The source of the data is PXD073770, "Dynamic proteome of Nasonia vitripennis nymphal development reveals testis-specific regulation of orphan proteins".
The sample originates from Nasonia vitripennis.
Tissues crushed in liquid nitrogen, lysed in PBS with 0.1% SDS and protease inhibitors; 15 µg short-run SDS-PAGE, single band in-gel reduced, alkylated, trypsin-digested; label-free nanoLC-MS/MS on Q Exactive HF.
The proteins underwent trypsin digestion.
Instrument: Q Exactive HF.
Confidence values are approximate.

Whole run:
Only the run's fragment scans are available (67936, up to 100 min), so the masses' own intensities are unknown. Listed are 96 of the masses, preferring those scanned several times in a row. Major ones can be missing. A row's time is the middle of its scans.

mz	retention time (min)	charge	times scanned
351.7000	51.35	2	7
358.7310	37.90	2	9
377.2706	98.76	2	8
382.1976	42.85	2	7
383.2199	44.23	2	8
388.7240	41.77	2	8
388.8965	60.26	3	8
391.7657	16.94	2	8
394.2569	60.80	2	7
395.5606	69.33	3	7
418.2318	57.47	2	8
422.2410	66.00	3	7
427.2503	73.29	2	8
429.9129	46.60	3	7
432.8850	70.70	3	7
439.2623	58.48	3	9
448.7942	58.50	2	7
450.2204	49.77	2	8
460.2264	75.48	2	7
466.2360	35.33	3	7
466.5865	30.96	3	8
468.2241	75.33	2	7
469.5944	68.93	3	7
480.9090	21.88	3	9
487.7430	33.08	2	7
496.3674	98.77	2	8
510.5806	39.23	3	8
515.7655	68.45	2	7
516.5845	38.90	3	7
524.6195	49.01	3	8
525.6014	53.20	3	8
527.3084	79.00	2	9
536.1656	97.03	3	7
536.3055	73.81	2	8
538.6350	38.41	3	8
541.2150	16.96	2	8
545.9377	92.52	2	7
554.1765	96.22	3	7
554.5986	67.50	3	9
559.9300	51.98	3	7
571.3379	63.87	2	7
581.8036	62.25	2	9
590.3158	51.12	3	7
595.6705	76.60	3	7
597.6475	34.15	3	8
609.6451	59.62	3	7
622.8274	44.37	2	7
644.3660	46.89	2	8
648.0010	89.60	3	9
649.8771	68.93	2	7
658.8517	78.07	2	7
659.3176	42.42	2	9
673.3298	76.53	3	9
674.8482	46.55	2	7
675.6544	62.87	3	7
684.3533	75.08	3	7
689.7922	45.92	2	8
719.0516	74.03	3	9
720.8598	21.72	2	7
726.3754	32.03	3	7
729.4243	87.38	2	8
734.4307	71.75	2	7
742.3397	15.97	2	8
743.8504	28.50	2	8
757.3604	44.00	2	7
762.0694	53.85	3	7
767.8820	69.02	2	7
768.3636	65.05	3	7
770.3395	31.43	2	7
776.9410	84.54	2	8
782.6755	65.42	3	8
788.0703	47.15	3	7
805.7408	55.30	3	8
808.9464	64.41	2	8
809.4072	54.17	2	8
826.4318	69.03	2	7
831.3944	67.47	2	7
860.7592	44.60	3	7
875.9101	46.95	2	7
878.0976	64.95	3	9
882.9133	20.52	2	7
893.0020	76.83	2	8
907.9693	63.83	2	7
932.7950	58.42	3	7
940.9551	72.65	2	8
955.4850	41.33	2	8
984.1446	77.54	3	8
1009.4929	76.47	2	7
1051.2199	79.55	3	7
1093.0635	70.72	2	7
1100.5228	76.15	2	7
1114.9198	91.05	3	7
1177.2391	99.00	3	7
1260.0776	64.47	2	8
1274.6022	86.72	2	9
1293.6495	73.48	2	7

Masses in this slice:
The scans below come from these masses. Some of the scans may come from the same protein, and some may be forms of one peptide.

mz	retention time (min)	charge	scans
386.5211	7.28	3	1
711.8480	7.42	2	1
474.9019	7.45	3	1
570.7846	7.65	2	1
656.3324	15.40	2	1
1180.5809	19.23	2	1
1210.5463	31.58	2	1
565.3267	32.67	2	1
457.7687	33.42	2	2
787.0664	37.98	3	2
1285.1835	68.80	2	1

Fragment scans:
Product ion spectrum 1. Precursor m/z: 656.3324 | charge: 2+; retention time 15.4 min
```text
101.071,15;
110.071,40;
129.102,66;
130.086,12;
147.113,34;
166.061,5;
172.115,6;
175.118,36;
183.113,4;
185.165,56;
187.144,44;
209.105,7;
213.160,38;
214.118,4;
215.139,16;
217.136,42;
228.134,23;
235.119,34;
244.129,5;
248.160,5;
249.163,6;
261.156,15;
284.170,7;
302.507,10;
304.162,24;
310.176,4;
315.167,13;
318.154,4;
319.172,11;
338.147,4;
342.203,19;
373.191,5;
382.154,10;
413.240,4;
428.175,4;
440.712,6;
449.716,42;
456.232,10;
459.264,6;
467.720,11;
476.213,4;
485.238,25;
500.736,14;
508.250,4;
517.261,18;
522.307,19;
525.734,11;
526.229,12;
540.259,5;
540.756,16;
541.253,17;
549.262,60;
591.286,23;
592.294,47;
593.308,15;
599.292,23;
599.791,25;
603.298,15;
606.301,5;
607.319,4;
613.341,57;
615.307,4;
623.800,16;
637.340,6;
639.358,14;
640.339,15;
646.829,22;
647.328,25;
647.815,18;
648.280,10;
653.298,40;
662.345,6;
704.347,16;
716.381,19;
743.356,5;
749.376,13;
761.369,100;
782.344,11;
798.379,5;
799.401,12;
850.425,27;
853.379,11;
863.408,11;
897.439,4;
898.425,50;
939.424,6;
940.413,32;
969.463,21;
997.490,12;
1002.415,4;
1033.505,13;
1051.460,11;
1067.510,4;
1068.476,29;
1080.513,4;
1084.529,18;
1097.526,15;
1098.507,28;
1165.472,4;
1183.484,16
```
Assigned peaks: y1+ +K 147.113, y2+ +N 261.156, y6+ 662.345, y7+ +S 749.376, y8+ +T 850.425, y9+ +F 997.490, y10+ +S 1084.529, y11++ +N 599.791, b2+ +IN 228.134, b3+ +S 315.167, y1-H2O+ 129.102, y1-NH3+ 130.086, y2-NH3+ 244.129, y10-NH3+ 1067.510, b10-H2O+ 1033.505, precursor-H2O++ 647.328, precursor-NH3++ 647.815
Putative IDs:
1. INSFTSSAKDNK - secure, 98%
Source protein: Kinectin (A0A7M7LV56)
Likely co-fragmented peptide: LVEAHGTFHSGR/2 at m/z 655.83, with y1+ 175.118, b2+ 213.160, y3+ 319.172, b3+ 342.203, b4+ 413.240, y4+ 456.232, y5+ 603.298, b6+ 607.319, y6+ 704.347, y7+ 761.369, y8+ 898.425, y9+ 969.463, y10+ 1098.507

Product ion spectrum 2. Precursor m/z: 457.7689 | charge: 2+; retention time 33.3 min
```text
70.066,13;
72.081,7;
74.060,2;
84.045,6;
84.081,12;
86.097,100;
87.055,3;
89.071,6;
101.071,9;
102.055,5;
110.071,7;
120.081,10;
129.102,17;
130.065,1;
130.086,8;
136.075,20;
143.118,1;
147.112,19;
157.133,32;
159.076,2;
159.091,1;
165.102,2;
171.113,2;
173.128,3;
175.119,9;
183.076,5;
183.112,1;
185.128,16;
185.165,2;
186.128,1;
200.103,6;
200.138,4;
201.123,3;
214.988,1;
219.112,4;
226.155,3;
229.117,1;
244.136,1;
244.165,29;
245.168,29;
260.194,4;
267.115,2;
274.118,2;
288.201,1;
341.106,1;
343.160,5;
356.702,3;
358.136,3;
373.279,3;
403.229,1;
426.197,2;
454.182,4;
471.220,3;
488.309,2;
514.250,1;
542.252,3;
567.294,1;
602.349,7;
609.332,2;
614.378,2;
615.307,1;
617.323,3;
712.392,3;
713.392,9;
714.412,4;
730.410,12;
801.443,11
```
Assigned peaks: y1+ +K 147.112, y2+ +I 260.194, y3+ +L 373.279, y4+ +D 488.309, y5+ +N 602.349, y6+ +Q 730.410, y7+ +A 801.443, b2+ +LA 185.128, b5+ +QND 542.252, y1-H2O+ 129.102, y1-NH3+ 130.086, y6-H2O+ 712.392, y6-H2O++ 356.702, a2+ 157.133, internal AQ 200.103, internal DL-CO 201.123, internal DL 229.117, internal NDL 343.160, internal QND 358.136, internal QNDL 471.220, imm Q-NH3 84.045, imm K-NH3 84.081, imm L/I 86.097, imm N 87.055, imm Q 101.071
Putative IDs:
1. LAQNDLIK - secure, 99%
Source protein: Kinectin (A0A7M7LV56)

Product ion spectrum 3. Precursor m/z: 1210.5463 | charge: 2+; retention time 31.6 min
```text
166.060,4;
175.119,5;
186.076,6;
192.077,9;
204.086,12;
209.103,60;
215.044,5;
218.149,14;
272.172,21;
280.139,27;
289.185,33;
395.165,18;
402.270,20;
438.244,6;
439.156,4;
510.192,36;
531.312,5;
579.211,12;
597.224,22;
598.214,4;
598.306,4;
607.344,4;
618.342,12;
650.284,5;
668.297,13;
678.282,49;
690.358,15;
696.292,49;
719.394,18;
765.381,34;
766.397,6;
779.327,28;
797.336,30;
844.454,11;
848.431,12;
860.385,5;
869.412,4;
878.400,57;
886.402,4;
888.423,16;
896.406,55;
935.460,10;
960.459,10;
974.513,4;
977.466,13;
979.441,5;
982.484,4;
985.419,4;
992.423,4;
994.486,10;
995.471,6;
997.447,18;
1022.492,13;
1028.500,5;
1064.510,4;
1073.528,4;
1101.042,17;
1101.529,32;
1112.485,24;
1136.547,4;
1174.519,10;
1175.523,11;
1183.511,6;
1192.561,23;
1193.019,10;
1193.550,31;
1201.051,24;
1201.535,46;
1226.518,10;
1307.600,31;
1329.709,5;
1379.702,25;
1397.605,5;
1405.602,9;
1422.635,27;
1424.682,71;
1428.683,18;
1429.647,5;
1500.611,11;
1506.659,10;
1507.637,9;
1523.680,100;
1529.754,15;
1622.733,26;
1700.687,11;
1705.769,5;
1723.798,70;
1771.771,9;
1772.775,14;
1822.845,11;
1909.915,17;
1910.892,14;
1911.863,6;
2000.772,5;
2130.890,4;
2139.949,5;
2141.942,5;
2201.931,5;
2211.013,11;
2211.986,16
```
Assigned peaks: y2+ +AK 218.149, y3+ +A 289.185, y4+ +I 402.270, y5+ +E 531.312, y6+ +S 618.342, y7+ +T 719.394, y8+ +E 848.431, y9+ +S 935.460, y10+ +S 1022.492, y11+ +N 1136.547, y12+ +G 1193.550, y13+ +N 1307.600, y14+ +D 1422.635, y15+ +T 1523.680, y16+ +V 1622.733, y17+ +T 1723.798, y18+ +V 1822.845, y19+ +S 1909.915, y21+ +DD 2139.949, y22+ +A 2211.013, y23++ +H 1174.519, b2+ +AH 209.103, b3+ +A 280.139, b4+ +D 395.165, b5+ +D 510.192, b6+ +S 597.224, b7+ +V 696.292, b8+ +T 797.336, b9+ +V 896.406, b10+ +T 997.447, b11+ +D 1112.485, b12+ +N 1226.518, b14+ +GN 1397.605, b17+ +SSE 1700.687, b21+ 2130.890, b22+ +A 2201.931, y14-NH3+ 1405.602, y15-NH3+ 1506.659, y17-H2O+ 1705.769, b6-H2O+ 579.211, b7-H2O+ 678.282, b8-H2O+ 779.327, b9-H2O+ 878.400, b10-H2O+ 979.441, b20-NH3+ 2000.772, a7+ 668.297, precursor-H2O++ 1201.051, precursor-NH3++ 1201.535, internal HADD 439.156
Putative IDs:
1. AHADDSVTVTDNGNSSETSEIAAK selected as M+1 - secure, 99%
Source protein: Kinectin (A0A7M7LV56)

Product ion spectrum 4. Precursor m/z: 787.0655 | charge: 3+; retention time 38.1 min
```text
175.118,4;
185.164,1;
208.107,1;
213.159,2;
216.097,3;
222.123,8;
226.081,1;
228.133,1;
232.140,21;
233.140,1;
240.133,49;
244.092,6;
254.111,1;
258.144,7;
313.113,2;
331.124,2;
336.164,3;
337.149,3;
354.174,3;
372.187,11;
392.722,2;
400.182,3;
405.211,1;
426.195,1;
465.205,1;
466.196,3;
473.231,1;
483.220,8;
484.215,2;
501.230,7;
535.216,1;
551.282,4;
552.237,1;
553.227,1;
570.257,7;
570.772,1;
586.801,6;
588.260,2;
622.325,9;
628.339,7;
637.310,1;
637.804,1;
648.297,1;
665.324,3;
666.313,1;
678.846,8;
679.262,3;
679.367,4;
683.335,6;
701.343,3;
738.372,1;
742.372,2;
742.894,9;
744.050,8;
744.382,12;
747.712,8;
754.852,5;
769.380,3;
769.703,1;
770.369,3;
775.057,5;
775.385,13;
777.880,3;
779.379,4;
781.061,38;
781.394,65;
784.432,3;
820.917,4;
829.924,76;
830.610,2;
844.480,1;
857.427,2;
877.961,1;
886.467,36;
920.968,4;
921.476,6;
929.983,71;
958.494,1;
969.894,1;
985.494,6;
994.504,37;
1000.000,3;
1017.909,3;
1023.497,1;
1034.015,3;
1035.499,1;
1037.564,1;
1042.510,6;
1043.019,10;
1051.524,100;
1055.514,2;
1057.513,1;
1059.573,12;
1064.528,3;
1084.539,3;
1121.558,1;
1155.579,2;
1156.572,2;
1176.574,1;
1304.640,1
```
Assigned peaks: y1+ +R 175.118, y2+ +G 232.140, y6+ 628.339, y7+ +R 784.432, y7++ 392.722, y10++ +STE 551.282, y11++ +A 586.801, y12++ +A 622.325, y14++ +QL 742.894, y16++ +SS 829.924, y17++ +L 886.467, y18++ +S 929.983, y19++ +E 994.504, y20++ +N 1051.524, y21+++ +K 744.050, b2+ +EK 258.144, b3+ +N 372.187, b4+ +E 501.230, b5+ +S 588.260, b6+ +L 701.343, b19++ 1000.000, b20++ +E 1064.528, y10-NH3+ 1084.539, y11-NH3+ 1155.579, y16-H2O++ 820.917, y17-NH3++ 877.961, y18-H2O++ 920.968, y18-NH3++ 921.476, y19-H2O++ 985.494, y20-H2O++ 1042.510, y20-NH3++ 1043.019, b2-H2O+ 240.133, b3-H2O+ 354.174, b4-H2O+ 483.220, b6-H2O+ 683.335, b7-H2O+ 770.369, b15-H2O++ 779.379, b16-H2O++ 857.427, b20-H2O++ 1055.514, a4+ 473.231, precursor-H2O+++ 781.061, precursor-NH3+++ 781.394, internal SQ 216.097, internal NE-H2O 226.081, internal NE 244.092, internal NES-H2O 313.113, internal NES 331.124, y21+++ iso1 744.382, y11-NH3+ iso1 1156.572
Putative IDs:
1. EKNESLSSQLAASTERPAVEGR - secure, 99%
Source protein: Kinectin (A0A7M7LV56)

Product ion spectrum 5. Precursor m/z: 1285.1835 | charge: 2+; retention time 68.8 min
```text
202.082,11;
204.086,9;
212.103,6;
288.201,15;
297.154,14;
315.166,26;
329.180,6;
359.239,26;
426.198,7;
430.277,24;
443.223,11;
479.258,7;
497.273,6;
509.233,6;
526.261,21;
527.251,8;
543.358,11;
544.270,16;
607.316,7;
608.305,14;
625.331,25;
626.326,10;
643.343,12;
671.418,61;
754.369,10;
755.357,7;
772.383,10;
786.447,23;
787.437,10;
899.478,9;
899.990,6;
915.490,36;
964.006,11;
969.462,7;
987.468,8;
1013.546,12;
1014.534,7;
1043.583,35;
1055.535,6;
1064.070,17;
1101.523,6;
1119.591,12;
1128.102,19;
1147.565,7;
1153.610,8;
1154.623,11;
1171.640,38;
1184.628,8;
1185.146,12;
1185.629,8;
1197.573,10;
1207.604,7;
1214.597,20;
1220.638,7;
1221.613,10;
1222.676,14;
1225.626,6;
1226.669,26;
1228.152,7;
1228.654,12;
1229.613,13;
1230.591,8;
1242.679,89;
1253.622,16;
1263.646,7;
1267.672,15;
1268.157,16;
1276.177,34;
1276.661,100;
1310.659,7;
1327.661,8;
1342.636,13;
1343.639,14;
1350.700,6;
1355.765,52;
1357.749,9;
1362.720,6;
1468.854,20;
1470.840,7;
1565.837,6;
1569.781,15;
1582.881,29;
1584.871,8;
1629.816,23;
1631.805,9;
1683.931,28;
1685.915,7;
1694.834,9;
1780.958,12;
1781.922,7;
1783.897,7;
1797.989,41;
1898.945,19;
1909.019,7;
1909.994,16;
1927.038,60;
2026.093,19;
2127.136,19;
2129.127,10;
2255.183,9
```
Assigned peaks: y2+ +LR 288.201, y3+ +A 359.239, y4+ +A 430.277, y5+ +L 543.358, y6+ +Q 671.418, y7+ +D 786.447, y8+ +E 915.490, y9+ +K 1043.583, y10+ +Q 1171.640, y11+ +A 1242.679, y12+ +L 1355.765, y13+ +L 1468.854, y14+ +N 1582.881, y15+ +T 1683.931, y16+ +N 1797.989, y16++ 899.478, y17+ +E 1927.038, y17++ 964.006, y18+ +V 2026.093, y18++ 1013.546, y19+ +T 2127.136, y19++ 1064.070, y20+ +Q 2255.183, y20++ 1128.102, y21++ +I 1184.628, y22++ +S 1228.152, b2+ +NS 202.082, b3+ +I 315.166, b4+ +Q 443.223, b5+ +T 544.270, b6+ +V 643.343, b7+ +E 772.383, b9+ +NT 987.468, b10+ +N 1101.523, b11+ +L 1214.597, b12+ +L 1327.661, b16+ 1783.897, b17+ +D 1898.945, y10-H2O+ 1153.610, y10-NH3+ 1154.623, y14-NH3+ 1565.837, y16-NH3+ 1780.958, y17-H2O+ 1909.019, y17-NH3+ 1909.994, y20-NH3++ 1119.591, b3-H2O+ 297.154, b4-NH3+ 426.198, b5-H2O+ 526.261, b5-NH3+ 527.251, b6-H2O+ 625.331, b7-H2O+ 754.369, b7-NH3+ 755.357, b9-H2O+ 969.462, b11-NH3+ 1197.573, b12-NH3+ 1310.659, precursor-H2O++ 1276.177, precursor-NH3++ 1276.661, internal SIQ 329.180, y22++ iso1 1228.654
Putative IDs:
1. NSIQTVENTNLLAQKEDQLAALR - secure, 99%
Source protein: Kinectin (A0A7M7LV56)

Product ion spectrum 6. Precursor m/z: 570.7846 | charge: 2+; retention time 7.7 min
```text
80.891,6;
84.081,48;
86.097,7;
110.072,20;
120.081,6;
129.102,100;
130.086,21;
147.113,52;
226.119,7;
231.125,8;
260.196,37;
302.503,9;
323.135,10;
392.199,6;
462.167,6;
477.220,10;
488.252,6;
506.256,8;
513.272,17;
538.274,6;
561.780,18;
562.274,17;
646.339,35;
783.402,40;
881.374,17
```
Assigned peaks: y1+ +K 147.113, y2+ +L 260.196, y6+ 646.339, y7+ +H 783.402, y7++ 392.199, y9++ +NK 513.272, b8+ 881.374, y1-H2O+ 129.102, y1-NH3+ 130.086, b4-H2O+ 477.220, precursor-H2O++ 561.780, precursor-NH3++ 562.274, imm K-NH3 84.081, imm L/I 86.097, imm H 110.072
Putative IDs:
1. DNKHGEAELK - probable, 90%
Source protein: Kinectin (A0A7M7LV56)

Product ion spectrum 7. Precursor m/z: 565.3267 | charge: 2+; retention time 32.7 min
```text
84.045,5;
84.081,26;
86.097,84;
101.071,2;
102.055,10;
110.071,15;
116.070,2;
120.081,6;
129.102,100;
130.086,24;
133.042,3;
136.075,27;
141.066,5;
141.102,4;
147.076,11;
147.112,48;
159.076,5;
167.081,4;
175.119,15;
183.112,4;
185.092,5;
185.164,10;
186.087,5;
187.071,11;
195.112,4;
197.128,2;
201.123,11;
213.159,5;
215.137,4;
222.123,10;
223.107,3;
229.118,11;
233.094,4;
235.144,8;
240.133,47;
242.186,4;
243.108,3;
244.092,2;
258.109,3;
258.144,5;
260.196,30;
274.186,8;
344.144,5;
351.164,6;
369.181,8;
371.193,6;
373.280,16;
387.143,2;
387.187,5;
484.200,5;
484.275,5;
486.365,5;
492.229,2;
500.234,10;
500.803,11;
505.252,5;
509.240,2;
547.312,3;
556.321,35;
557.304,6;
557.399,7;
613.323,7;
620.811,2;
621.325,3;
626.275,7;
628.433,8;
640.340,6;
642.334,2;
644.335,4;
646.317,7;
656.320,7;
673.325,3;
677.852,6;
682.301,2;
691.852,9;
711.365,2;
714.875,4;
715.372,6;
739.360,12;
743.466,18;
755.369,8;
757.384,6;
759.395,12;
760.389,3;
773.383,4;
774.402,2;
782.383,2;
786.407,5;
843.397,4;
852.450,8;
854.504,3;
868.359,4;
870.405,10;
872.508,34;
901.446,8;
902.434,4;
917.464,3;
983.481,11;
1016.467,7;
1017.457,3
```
Assigned peaks: y1+ +K 147.112, y2+ +L 260.196, y3+ +I 373.280, y4+ +I 486.365, y5+ +A 557.399, y6+ +A 628.433, y7+ +D 743.466, y8+ +E 872.508, y9++ +K 500.803, b2+ +EK 258.144, b3+ +E 387.187, y1-H2O+ 129.102, y1-NH3+ 130.086, y2-H2O+ 242.186, y8-H2O+ 854.504, b2-H2O+ 240.133, b3-H2O+ 369.181, b4-H2O+ 484.200, b6-H2O+ 626.275, b7-H2O+ 739.360, b8-H2O+ 852.450, a1+ 102.055, precursor-H2O++ 556.321, internal DA-CO 159.076, internal DA 187.071, internal DAA 258.109, internal DAAI 371.193, imm E-H2O 84.045, imm K-NH3 84.081, imm L/I 86.097
Putative IDs:
1. EKEDAAIILK - secure, 99%
Source protein: Kinectin (A0A7M7LV56)

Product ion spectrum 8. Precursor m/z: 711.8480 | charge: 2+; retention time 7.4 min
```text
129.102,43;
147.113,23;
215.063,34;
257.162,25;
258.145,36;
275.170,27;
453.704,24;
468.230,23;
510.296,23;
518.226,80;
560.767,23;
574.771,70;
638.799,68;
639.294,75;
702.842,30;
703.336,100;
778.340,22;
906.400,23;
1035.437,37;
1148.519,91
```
Assigned peaks: y1+ +K 147.113, y2+ +Q 275.170, b6+ 778.340, b7+ +Q 906.400, b7++ 453.704, b8+ +E 1035.437, b8++ 518.226, b9+ +L 1148.519, b9++ 574.771, b10++ +Q 638.799, y1-H2O+ 129.102, y2-H2O+ 257.162, y2-NH3+ 258.145, precursor-H2O++ 702.842, precursor-NH3++ 703.336
Putative IDs:
1. SMHRHEQELQK - secure, 99%
Source protein: Kinectin (A0A7M7LV56)

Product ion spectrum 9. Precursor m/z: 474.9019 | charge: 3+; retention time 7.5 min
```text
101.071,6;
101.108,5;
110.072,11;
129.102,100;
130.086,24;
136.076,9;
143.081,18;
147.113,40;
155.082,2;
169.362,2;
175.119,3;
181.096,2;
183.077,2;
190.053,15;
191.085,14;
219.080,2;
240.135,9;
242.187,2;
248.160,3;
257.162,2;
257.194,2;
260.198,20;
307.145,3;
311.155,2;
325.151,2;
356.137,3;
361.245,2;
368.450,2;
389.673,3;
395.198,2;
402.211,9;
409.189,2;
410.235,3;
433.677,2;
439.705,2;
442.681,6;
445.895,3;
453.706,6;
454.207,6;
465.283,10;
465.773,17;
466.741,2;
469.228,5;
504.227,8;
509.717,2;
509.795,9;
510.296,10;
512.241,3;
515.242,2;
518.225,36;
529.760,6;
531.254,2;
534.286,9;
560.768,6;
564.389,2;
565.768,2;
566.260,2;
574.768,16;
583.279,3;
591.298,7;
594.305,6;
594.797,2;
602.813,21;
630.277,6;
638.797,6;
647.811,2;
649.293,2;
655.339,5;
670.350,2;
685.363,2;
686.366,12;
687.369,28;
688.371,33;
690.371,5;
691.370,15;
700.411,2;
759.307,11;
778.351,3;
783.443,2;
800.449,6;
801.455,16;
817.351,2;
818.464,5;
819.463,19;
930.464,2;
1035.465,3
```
Same neutral mass as scan 8, at another charge and at about the same time. Shared peaks include that scan's b6+, b7++, b8++, b9++, b10++ and y1+.
Assigned peaks: y1+ +K 147.113, y8++ 534.286, y9++ +H 602.813, y9+++ 402.211, y10+++ +M 445.895, b2+ +SM 219.080, b3+ +H 356.137, b4+ +R 512.241, b5+ +H 649.293, b5++ 325.151, b6+ +E 778.351, b6++ 389.673, b7++ +Q 453.706, b8++ +E 518.225, b9++ +L 574.768, b10++ +Q 638.797, y1-H2O+ 129.102, y1-NH3+ 130.086, y2-H2O+ 257.162, y9-NH3++ 594.305, b8-NH3++ 509.717, b9-H2O++ 565.768, b9-NH3++ 566.260, b10-NH3++ 630.277, a2+ 191.085, precursor-NH3+++ 469.228, imm Q 101.071, imm K 101.108, imm H 110.072, b7++ iso1 454.207
Putative IDs:
1. SMHRHEQELQK - secure, 99%
Source protein: Kinectin (A0A7M7LV56)

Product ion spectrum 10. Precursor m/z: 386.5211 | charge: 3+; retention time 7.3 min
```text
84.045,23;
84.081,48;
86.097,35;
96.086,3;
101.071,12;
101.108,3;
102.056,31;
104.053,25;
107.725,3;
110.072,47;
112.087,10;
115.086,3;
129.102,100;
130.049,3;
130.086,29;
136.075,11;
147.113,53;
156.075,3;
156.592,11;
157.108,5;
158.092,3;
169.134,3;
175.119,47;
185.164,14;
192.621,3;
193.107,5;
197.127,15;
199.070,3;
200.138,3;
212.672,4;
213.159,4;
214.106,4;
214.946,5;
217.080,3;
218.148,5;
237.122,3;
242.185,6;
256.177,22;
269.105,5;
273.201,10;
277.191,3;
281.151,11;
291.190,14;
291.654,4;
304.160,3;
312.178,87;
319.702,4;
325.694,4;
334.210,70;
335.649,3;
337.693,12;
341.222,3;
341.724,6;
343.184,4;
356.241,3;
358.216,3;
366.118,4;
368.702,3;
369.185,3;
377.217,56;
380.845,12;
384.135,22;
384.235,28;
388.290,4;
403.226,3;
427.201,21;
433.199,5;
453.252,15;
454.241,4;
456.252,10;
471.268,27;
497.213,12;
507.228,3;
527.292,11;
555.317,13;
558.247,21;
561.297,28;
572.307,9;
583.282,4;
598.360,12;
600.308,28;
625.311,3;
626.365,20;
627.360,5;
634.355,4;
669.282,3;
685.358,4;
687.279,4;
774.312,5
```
Assigned peaks: y1+ +R 175.119, y2+ +H 312.178, y2++ 156.592, y3+ +D 427.201, y3++ 214.106, y4+ +M 558.247, y5+ +E 687.279, y6+ +S 774.312, b2+ +RV 256.177, b3+ +Q 384.235, b3++ 192.621, b4+ +S 471.268, b5+ +E 600.308, y1-H2O+ 157.108, y1-NH3+ 158.092, y5-H2O+ 669.282, b4-H2O+ 453.252, b4-NH3+ 454.241, b5-NH3+ 583.282, b5-H2O++ 291.654, a3+ 356.241, precursor-NH3+++ 380.845, internal MDH 384.135, imm E-H2O 84.045, imm Q 101.071, imm E 102.056, imm M 104.053, imm H 110.072, imm R-NH3 112.087
Putative IDs:
1. RVQSEMDHR - secure, 99%
Source protein: Kinectin (A0A7M7LV56)

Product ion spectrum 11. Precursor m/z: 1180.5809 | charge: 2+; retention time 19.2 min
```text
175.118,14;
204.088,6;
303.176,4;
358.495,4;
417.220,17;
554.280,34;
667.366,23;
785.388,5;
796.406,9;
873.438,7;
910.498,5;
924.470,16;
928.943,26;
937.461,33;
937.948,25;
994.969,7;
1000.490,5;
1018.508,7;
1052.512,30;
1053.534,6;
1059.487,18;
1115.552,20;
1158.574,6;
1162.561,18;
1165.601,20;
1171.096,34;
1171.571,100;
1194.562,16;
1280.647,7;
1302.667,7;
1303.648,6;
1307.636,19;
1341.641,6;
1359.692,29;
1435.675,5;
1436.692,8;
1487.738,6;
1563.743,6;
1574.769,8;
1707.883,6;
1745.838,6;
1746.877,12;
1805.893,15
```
Assigned peaks: y1+ +R 175.118, y2+ +Q 303.176, y3+ +N 417.220, y4+ +H 554.280, y5+ +L 667.366, y6+ +E 796.406, y7+ +Q 924.470, y8+ +Q 1052.512, y9+ +L 1165.601, y10+ +H 1302.667, y11+ +G 1359.692, y12+ +Q 1487.738, y13+ +S 1574.769, y15+ +GN 1745.838, y15++ 873.438, y16++ +Q 937.461, y17++ +D 994.969, y18++ +E 1059.487, b7+ 785.388, b11+ 1194.562, b12+ +L 1307.636, b13+ +Q 1435.675, b14+ +Q 1563.743, b16+ +EL 1805.893, y16-NH3++ 928.943, precursor-H2O++ 1171.096, precursor-NH3++ 1171.571
Putative IDs:
1. LKEDQGNSQGHLQQELHNQR selected as M+1 - secure, 99%
Source protein: Kinectin (A0A7M7LV56)

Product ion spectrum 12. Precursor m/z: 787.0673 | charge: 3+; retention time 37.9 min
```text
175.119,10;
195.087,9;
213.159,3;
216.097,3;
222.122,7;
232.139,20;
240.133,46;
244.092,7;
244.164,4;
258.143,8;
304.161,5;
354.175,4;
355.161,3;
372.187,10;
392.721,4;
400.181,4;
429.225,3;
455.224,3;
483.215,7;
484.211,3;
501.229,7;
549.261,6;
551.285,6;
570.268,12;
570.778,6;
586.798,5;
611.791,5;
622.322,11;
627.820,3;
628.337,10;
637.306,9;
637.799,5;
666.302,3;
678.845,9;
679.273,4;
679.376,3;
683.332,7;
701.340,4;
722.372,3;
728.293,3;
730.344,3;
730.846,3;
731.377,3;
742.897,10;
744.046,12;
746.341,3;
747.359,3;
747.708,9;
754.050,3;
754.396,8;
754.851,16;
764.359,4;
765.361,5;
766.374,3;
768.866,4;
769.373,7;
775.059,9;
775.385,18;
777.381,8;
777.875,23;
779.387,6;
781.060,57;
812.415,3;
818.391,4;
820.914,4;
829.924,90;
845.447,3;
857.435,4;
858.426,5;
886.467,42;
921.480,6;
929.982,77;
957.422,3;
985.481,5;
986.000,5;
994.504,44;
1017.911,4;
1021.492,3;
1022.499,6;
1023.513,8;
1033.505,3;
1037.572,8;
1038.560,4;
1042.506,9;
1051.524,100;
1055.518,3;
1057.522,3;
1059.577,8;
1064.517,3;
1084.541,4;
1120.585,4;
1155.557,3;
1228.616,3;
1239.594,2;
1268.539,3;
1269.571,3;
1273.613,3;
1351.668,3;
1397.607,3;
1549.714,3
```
The same precursor as scan 4 and at about the same time. Shared peaks include that scan's y12++, y14++, y16++, y17++, y18++, y19++, y20++ and y21+++.
Assigned peaks: y1+ +R 175.119, y2+ +G 232.139, y6+ 628.337, y7++ +R 392.721, y10++ +STE 551.285, y11++ +A 586.798, y12++ +A 622.322, y14++ +QL 742.897, y16++ +SS 829.924, y17++ +L 886.467, y18++ +S 929.982, y19++ +E 994.504, y20++ +N 1051.524, y21+++ +K 744.046, b2+ +EK 258.143, b3+ +N 372.187, b4+ +E 501.229, b6+ +SL 701.340, b20++ 1064.517, y10-NH3+ 1084.541, y16-H2O++ 820.914, b2-H2O+ 240.133, b3-H2O+ 354.175, b3-NH3+ 355.161, b4-H2O+ 483.215, b6-H2O+ 683.332, b20-H2O++ 1055.518, precursor-H2O+++ 781.060, internal SQ 216.097, internal NE 244.092
Putative IDs:
1. EKNESLSSQLAASTERPAVEGR - secure, 99%
Source protein: Kinectin (A0A7M7LV56)

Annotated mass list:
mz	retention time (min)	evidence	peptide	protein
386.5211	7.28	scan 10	RVQSEMDHR	Kinectin (A0A7M7LV56)
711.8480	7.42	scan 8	SMHRHEQELQK	Kinectin (A0A7M7LV56)
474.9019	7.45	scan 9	SMHRHEQELQK	Kinectin (A0A7M7LV56)
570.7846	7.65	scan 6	DNKHGEAELK	Kinectin (A0A7M7LV56)
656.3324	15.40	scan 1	INSFTSSAKDNK	Kinectin (A0A7M7LV56)
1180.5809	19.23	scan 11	LKEDQGNSQGHLQQELHNQR selected as M+1	Kinectin (A0A7M7LV56)
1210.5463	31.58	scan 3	AHADDSVTVTDNGNSSETSEIAAK selected as M+1	Kinectin (A0A7M7LV56)
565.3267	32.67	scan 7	EKEDAAIILK	Kinectin (A0A7M7LV56)
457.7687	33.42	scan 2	LAQNDLIK	Kinectin (A0A7M7LV56)
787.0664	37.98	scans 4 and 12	EKNESLSSQLAASTERPAVEGR	Kinectin (A0A7M7LV56)
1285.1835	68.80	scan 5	NSIQTVENTNLLAQKEDQLAALR	Kinectin (A0A7M7LV56)

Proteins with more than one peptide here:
- Scans 1, 2, 3, 4, 5, 6, 7, 8, 9, 10, 11 and 12: 10 peptides of Kinectin (A0A7M7LV56). These scans cover residues 419-448, 544-552, 555-565, 598-621, 680-687, 709-727, 757-778 and 789-811 of its 1233 residues.